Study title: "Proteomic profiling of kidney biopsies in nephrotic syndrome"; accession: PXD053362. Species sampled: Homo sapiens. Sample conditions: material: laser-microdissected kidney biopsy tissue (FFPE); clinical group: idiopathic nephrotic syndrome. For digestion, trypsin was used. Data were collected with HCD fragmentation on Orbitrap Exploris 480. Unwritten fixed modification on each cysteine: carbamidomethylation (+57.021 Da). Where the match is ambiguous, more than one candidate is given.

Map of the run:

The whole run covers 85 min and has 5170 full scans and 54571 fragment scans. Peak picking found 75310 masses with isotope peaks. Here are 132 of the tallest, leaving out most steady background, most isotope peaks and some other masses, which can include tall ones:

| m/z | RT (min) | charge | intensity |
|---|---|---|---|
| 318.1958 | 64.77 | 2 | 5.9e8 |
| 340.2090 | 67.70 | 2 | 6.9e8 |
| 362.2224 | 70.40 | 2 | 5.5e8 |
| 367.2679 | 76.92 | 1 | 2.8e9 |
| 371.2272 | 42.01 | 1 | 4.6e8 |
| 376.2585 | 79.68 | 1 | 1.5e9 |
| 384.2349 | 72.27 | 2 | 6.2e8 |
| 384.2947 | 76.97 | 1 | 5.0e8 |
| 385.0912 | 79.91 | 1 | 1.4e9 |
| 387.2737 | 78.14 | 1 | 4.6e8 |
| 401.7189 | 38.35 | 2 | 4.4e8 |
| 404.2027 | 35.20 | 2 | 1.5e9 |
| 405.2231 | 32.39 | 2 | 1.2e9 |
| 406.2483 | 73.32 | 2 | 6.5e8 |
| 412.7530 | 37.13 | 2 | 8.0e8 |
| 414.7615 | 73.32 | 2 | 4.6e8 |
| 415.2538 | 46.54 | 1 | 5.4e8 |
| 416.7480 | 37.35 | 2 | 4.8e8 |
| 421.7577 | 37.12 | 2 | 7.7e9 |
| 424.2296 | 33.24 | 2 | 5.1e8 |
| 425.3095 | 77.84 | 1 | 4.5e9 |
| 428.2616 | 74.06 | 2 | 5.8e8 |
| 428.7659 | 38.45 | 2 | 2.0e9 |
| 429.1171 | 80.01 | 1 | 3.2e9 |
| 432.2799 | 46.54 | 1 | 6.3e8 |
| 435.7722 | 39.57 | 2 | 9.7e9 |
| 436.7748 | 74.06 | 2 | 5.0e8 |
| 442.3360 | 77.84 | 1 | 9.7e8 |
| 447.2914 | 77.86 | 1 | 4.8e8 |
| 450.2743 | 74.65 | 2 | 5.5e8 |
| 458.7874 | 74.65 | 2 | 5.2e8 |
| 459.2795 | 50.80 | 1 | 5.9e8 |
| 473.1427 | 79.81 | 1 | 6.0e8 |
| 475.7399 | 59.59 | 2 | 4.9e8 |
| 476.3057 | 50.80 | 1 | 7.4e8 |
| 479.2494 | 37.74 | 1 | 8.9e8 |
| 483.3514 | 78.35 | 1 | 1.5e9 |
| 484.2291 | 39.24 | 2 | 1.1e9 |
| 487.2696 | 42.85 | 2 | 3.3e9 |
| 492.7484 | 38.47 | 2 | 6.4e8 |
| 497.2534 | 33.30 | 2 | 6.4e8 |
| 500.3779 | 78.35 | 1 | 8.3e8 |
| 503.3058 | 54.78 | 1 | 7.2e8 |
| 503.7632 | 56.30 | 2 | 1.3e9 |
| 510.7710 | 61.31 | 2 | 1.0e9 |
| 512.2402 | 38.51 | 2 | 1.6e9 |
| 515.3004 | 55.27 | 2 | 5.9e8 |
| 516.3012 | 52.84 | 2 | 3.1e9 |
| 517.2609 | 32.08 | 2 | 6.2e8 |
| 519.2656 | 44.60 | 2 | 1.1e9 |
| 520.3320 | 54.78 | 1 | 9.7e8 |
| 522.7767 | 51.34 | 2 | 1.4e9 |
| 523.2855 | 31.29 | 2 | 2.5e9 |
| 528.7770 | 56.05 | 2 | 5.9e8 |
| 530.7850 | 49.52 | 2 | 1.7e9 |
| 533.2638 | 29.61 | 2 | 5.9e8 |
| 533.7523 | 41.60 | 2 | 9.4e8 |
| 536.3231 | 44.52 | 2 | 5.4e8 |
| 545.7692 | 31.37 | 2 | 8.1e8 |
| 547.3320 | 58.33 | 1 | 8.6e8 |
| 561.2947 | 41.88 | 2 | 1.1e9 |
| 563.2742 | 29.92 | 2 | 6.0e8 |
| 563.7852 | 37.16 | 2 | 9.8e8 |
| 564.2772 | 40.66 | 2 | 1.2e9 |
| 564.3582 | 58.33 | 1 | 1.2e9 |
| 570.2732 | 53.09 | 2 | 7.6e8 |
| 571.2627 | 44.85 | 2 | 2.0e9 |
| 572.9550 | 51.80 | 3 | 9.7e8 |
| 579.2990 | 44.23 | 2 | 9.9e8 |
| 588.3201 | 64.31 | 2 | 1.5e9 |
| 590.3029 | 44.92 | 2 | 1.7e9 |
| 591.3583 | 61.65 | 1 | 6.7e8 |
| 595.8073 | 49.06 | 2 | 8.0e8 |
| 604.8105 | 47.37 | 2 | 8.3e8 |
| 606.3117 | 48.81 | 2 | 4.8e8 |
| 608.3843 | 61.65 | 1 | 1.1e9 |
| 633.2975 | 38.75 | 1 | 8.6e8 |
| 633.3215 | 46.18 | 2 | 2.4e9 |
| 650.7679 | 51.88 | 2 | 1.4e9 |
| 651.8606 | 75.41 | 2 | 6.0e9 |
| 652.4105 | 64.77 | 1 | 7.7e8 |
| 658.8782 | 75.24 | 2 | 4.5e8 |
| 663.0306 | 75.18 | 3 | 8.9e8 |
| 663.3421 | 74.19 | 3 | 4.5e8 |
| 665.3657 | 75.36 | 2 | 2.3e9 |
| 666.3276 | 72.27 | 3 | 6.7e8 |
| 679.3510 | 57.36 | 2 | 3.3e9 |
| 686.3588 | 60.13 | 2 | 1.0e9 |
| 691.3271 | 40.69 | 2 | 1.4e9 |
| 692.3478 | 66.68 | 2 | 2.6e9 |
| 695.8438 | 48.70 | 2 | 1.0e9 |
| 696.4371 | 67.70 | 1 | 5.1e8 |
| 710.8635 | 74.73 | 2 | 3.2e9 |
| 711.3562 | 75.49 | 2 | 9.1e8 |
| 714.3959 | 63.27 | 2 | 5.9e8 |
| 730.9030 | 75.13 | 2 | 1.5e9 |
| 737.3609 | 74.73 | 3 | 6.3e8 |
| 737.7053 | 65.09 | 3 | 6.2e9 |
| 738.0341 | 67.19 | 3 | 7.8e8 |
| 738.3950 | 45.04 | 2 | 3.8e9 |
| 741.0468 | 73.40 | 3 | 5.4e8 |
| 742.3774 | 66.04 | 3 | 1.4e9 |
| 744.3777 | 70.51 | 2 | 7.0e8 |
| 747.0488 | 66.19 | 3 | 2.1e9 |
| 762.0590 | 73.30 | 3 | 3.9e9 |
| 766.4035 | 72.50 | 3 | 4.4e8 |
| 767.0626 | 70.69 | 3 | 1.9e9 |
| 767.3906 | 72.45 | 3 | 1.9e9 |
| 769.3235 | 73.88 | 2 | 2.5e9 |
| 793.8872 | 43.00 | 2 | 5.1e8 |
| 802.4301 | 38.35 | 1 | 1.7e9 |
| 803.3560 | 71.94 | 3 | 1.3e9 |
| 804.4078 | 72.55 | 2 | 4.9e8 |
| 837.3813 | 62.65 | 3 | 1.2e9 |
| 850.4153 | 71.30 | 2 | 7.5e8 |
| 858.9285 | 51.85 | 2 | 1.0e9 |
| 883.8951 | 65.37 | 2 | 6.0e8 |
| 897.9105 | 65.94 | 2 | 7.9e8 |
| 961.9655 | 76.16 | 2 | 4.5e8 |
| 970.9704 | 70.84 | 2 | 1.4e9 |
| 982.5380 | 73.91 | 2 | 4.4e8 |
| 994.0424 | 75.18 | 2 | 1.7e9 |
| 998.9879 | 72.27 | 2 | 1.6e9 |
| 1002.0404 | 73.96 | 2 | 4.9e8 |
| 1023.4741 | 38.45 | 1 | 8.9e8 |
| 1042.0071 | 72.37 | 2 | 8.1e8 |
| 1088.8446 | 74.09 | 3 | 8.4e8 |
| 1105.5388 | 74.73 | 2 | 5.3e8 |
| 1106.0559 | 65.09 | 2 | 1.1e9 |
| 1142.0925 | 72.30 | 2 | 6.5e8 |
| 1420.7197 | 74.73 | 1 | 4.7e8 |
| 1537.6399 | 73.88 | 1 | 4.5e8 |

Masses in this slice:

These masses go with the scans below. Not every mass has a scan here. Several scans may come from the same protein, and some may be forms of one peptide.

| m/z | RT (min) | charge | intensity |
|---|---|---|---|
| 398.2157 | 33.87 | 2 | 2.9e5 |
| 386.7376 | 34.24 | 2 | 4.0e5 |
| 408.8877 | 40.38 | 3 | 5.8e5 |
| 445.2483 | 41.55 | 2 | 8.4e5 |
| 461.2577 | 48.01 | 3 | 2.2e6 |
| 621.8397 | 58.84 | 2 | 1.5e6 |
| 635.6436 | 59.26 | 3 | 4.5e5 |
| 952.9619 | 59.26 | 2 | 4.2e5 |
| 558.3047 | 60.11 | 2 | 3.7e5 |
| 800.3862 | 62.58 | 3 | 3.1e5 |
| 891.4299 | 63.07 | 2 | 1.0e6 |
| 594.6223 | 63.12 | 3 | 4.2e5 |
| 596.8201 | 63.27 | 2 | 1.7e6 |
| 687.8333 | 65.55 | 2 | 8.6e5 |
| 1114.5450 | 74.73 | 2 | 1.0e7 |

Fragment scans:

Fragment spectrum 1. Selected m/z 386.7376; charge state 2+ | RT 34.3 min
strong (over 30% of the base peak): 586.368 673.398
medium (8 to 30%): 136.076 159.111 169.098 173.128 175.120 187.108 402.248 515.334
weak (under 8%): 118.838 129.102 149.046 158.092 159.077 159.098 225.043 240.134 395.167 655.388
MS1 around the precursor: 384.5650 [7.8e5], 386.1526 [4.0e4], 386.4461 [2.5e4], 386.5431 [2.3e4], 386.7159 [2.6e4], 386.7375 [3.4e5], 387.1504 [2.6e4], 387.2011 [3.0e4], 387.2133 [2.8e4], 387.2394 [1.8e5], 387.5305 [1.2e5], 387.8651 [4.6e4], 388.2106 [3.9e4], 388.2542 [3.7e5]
Proposed peptide: VSALQVR
Assignment confidence: 99%
Source protein: Isoform 3 of IQ domain-containing protein C (IQCC, Q4KMZ1-3)
Peak assignments: {"y1": 175.120, "y3": 402.248, "y4": 515.334, "y5": 586.368, "y6": 673.398, "b2": 187.108, "y1-NH3": 158.092, "y6-H2O": 655.388, "b2-H2O": 169.098, "b3-H2O": 240.134, "a2": 159.111, "int SA": 159.077}

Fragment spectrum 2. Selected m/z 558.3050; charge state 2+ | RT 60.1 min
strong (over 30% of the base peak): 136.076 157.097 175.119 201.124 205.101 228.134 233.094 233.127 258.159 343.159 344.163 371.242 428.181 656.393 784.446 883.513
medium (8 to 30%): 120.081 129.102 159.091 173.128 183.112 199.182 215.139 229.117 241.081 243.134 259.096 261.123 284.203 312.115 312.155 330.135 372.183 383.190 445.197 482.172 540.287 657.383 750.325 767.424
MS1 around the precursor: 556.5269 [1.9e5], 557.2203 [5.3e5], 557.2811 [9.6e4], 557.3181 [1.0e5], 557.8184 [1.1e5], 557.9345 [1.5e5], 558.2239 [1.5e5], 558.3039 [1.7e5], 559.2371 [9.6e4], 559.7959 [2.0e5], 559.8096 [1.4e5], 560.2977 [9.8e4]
Proposed peptide: TMVQVWPVR
Assignment confidence: 99%
Source protein: V-type proton ATPase catalytic subunit A (ATP6V1A, P38606)
Peak assignments: {"y1": 175.119, "y3": 371.242, "y5": 656.393, "y6": 784.446, "y7": 883.513, "b2": 233.094, "y4-NH3": 540.287, "y6-NH3": 767.424, "a2": 205.101, "int VQ": 228.134, "imm. W": 159.091}

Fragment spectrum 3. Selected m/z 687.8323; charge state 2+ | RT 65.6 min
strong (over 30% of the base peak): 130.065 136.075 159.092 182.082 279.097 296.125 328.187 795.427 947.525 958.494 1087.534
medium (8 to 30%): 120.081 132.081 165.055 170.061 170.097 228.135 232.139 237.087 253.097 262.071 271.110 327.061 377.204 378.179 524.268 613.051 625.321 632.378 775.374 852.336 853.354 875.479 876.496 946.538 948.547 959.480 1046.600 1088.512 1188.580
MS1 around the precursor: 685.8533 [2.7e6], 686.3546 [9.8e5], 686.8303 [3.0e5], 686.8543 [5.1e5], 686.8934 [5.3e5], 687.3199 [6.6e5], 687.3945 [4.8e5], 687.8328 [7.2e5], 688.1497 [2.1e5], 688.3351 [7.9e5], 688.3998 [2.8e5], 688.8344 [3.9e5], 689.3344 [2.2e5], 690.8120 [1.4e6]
Proposed peptide: WTEYGLTFTEK
Assignment confidence: 99%
Source protein: Non-selective voltage-gated ion channel VDAC1 (VDAC1, P21796)
Peak assignments: {"y3": 377.204, "y4": 524.268, "y5": 625.321, "y7": 795.427, "y8": 958.494, "y9": 1087.534, "y10": 1188.580, "imm. F": 120.081, "imm. Y": 136.075, "imm. W": 159.092}

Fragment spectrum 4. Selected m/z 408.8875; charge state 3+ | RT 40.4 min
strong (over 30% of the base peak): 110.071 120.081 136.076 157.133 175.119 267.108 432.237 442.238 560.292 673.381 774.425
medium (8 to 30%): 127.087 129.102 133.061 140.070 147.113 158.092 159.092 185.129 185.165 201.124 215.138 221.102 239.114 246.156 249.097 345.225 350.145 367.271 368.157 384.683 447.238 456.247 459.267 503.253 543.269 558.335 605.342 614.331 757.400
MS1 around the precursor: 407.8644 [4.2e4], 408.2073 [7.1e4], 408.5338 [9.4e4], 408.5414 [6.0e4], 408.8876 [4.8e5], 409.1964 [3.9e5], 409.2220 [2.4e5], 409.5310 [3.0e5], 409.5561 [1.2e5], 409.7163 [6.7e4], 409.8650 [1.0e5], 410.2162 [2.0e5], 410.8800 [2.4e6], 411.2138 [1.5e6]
Proposed peptide: AIEHTLQWAR
Assignment confidence: 99%
Source protein: Ubiquitin-like modifier-activating enzyme 1 (UBA1, P22314) (or a close relative)
Peak assignments: {"y1": 175.119, "y2": 246.156, "y3": 432.237, "y4": 560.292, "y5": 673.381, "y6": 774.425, "y7(2+)": 456.247, "b2": 185.129, "y1-NH3": 158.092, "y4-NH3": 543.269, "y6-NH3": 757.400, "y7-H2O(2+)": 447.238, "a2": 157.133, "int TL": 215.138, "int HT-H2O": 221.102, "int HT": 239.114, "int EH-H2O": 249.097, "int EH": 267.108, "int EHT-H2O": 350.145, "int EHT": 368.157, "imm. H": 110.071, "imm. W": 159.092}

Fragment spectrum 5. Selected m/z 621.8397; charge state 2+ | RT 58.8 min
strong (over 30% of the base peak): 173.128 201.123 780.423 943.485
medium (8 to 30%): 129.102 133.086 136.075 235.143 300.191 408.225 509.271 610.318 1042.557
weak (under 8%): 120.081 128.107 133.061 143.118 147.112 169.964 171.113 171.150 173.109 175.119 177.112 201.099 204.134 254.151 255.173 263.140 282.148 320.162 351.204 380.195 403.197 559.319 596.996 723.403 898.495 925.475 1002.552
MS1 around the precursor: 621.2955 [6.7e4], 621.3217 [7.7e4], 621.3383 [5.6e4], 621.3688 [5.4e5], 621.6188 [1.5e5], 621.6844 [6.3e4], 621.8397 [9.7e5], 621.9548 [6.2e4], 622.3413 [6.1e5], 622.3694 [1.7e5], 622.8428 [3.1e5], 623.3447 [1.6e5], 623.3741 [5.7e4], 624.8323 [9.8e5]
Proposed peptide: TVVYGITTGFGK
Assignment confidence: 99%
Source protein: Histidine ammonia-lyase (HAL, P42357)
Peak assignments: {"y1": 147.112, "y2": 204.134, "y3": 351.204, "y4": 408.225, "y5": 509.271, "y6": 610.318, "y7": 723.403, "y8": 780.423, "y9": 943.485, "y10": 1042.557, "b2": 201.123, "b3": 300.191, "y1-H2O": 129.102, "y9-H2O": 925.475, "a2": 173.128, "int GI-CO": 143.118, "int GI": 171.113, "int VY-CO": 235.143, "int VY": 263.140, "int VYG": 320.162, "imm. F": 120.081, "imm. Y": 136.075}

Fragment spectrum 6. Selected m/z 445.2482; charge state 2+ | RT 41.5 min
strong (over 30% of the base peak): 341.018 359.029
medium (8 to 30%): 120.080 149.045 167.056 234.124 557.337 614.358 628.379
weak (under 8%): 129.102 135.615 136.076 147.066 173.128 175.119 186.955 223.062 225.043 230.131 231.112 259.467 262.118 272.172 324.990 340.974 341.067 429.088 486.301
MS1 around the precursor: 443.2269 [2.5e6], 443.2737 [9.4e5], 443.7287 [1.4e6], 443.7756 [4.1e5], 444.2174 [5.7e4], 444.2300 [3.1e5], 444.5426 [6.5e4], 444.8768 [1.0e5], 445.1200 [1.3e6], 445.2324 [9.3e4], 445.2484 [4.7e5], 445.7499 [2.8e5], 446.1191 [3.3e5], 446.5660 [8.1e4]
Proposed peptide: NFAATIPR
Assignment confidence: 85%
Source protein: Phenylalanine-4-hydroxylase (PAH, P00439)
Peak assignments: {"y1": 175.119, "y2": 272.172, "y4": 486.301, "y5": 557.337, "y6": 628.379, "b2": 262.118, "a2": 234.124, "imm. F": 120.080}

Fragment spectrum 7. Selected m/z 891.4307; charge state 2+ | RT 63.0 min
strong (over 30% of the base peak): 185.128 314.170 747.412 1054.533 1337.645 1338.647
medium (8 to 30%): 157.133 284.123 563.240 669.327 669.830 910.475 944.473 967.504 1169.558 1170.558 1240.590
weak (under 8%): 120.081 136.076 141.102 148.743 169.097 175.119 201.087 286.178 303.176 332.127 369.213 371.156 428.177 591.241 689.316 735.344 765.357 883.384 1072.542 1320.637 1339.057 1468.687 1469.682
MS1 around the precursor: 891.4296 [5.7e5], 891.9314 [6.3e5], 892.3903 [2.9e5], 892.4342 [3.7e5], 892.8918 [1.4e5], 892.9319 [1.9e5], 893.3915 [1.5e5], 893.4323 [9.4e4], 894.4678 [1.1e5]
Proposed peptide: LAEMPADSGYPAYLGAR
Assignment confidence: 99%
Source protein: V-type proton ATPase catalytic subunit A (ATP6V1A, P38606)
Peak assignments: {"y1": 175.119, "y3": 303.176, "y7": 747.412, "y8": 910.475, "y9": 967.504, "y10": 1054.533, "y11": 1169.558, "y12": 1240.590, "y13": 1337.645, "y13(2+)": 669.327, "y14": 1468.687, "b2": 185.128, "b3": 314.170, "a2": 157.133, "a3": 286.178, "int PA-CO": 141.102, "int PA": 169.097, "int AE": 201.087, "int PAD": 284.123, "int AEM": 332.127, "int PADS": 371.156, "int PADSG": 428.177, "int PADSGY": 591.241, "imm. Y": 136.076, "y13(2+) 13C": 669.830, "y11 13C": 1170.558, "y13 13C": 1338.647, "y14 13C": 1469.682}

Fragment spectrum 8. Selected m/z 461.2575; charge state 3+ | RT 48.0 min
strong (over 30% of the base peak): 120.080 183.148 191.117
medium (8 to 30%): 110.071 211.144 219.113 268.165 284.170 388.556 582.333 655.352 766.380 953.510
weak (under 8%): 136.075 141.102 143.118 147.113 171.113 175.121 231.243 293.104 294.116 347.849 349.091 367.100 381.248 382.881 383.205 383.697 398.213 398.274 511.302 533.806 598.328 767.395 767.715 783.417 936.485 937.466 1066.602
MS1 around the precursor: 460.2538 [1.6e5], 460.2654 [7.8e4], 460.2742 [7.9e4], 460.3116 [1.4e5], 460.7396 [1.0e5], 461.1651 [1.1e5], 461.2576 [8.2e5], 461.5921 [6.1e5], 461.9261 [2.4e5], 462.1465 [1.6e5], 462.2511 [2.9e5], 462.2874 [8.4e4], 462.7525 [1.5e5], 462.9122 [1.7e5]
Proposed peptide: FAPLGLQGSINHK
Assignment confidence: 99%
Source protein: Gasdermin-A (GSDMA, Q96QA5)
Peak assignments: {"y1": 147.113, "y2": 284.170, "y3": 398.213, "y4": 511.302, "y5": 598.328, "y6": 655.352, "y7": 783.417, "y9": 953.510, "y10": 1066.602, "y10(2+)": 533.806, "y11(2+)": 582.333, "y11(3+)": 388.556, "b2": 219.113, "y7-NH3": 766.380, "y7-H2O(2+)": 383.205, "y7-NH3(2+)": 383.697, "y9-NH3": 936.485, "b8-NH3": 767.395, "a2": 191.117, "int LG-CO": 143.118, "int LG": 171.113, "int PL-CO": 183.148, "int PL": 211.144, "int PLG": 268.165, "int PLGL": 381.248, "imm. H": 110.071, "imm. F": 120.080}

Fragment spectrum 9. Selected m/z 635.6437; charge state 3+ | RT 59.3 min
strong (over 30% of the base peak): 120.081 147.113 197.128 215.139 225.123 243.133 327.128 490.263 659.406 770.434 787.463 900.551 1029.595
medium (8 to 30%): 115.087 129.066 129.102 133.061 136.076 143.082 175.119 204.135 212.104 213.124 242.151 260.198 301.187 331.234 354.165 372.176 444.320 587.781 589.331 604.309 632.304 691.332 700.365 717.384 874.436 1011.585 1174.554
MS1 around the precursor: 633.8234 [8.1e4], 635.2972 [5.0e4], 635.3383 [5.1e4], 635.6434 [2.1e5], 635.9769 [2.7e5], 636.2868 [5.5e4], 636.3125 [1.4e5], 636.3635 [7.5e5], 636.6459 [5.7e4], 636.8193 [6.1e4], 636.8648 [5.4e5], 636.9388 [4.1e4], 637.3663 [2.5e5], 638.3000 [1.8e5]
Proposed peptide: AAVDAGFVPNDMQVGQTGK
Assignment confidence: 99%
Source protein: Electron transfer flavoprotein subunit alpha, mitochondrial (ETFA, P13804)
Peak assignments: {"y1": 147.113, "y2": 204.135, "y5": 490.263, "y6": 589.331, "y7": 717.384, "y11": 1174.554, "y11(2+)": 587.781, "b2": 143.082, "b3": 242.151, "b7": 632.304, "y1-H2O": 129.102, "y7-NH3": 700.365, "a2": 115.087, "a7": 604.309, "int PND": 327.128, "imm. F": 120.081}

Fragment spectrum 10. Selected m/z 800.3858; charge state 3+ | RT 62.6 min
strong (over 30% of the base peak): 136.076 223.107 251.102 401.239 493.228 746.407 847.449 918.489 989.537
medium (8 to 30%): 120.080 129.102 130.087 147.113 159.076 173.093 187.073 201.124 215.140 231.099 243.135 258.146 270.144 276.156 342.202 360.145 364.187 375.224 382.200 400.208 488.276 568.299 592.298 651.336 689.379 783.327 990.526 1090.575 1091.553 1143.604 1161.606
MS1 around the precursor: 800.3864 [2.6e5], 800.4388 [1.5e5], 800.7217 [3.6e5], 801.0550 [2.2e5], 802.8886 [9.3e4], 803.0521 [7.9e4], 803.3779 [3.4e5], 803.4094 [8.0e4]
Proposed peptide: SYIEVTEEGTEATAATGSNIVEK
Assignment confidence: 99%
Source protein: Serpin B7 (SERPINB7, O75635)
Peak assignments: {"y1": 147.113, "y2": 276.156, "y3": 375.224, "y6": 689.379, "y7": 746.407, "y8": 847.449, "y9": 918.489, "y10": 989.537, "y11": 1090.575, "y12": 1161.606, "b2": 251.102, "b3": 364.187, "b4": 493.228, "b5": 592.298, "y1-H2O": 129.102, "y1-NH3": 130.087, "y2-H2O": 258.146, "y12-H2O": 1143.604, "a2": 223.107, "int GT": 159.076, "int AT": 173.093, "int EG": 187.073, "int VT": 201.124, "int IE-CO": 215.140, "int TE": 231.099, "int IE": 243.135, "int IEV": 342.202, "imm. Y": 136.076}

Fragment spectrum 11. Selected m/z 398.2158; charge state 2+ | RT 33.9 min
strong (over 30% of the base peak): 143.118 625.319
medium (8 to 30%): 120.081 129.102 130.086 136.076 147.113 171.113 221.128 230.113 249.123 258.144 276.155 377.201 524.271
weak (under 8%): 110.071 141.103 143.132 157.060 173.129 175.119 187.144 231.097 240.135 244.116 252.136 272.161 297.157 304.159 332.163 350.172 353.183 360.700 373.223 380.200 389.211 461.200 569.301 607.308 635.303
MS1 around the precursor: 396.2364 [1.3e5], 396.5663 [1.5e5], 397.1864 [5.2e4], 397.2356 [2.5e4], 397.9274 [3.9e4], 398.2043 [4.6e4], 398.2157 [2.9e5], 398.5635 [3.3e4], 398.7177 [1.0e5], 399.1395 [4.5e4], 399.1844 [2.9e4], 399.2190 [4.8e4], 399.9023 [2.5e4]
Relative to scan 3, the neutral mass is about 579.23 Da lighter. Recurring here: scan 3's y3, y4 and y5.
Proposed peptide: GLTFTEK
Assignment confidence: 98%
Source protein: Non-selective voltage-gated ion channel VDAC1 (VDAC1, P21796) (or a close relative)
Peak assignments: {"y1": 147.113, "y2": 276.155, "y3": 377.201, "y4": 524.271, "y5": 625.319, "b2": 171.113, "b3": 272.161, "y1-H2O": 129.102, "y1-NH3": 130.086, "y2-H2O": 258.144, "y5-H2O": 607.308, "y5-H2O(2+)": 304.159, "y6-H2O(2+)": 360.700, "a2": 143.118, "precursor-H2O(2+)": 389.211, "int TF-CO": 221.128, "int TE": 231.097, "int TF": 249.123, "int TFT": 350.172, "imm. F": 120.081}

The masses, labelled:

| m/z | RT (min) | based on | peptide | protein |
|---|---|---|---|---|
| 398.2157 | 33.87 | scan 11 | GLTFTEK | VDAC1 (or a close relative) |
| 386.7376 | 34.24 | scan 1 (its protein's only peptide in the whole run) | VSALQVR | IQCC (rests on one peptide) |
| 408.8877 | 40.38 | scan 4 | AIEHTLQWAR | UBA1 (or a close relative) |
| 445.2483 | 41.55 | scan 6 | NFAATIPR | PAH |
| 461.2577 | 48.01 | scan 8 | FAPLGLQGSINHK | GSDMA |
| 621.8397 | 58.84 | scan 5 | TVVYGITTGFGK | HAL |
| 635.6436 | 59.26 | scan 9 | AAVDAGFVPNDMQVGQTGK | ETFA |
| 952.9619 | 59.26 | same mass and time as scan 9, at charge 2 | AAVDAGFVPNDMQVGQTGK | ETFA |
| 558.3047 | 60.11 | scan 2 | TMVQVWPVR | ATP6V1A |
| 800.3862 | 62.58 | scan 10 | SYIEVTEEGTEATAATGSNIVEK | SERPINB7 |
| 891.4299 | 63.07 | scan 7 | LAEMPADSGYPAYLGAR | ATP6V1A |
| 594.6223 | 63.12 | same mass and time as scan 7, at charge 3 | LAEMPADSGYPAYLGAR | ATP6V1A |
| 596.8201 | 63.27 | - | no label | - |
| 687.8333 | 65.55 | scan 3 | WTEYGLTFTEK | VDAC1 |
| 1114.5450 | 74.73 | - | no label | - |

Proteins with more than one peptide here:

- Scans 2 and 7: 2 peptides of V-type proton ATPase catalytic subunit A (ATP6V1A, P38606). These scans cover residues 204-212 and 365-381 of its 617 residues.
- Scans 3 and 11: 2 peptides of Non-selective voltage-gated ion channel VDAC1 (VDAC1, P21796). These scans cover residues 64-74 of its 283 residues. 1 of the peptides could also come from a close relative.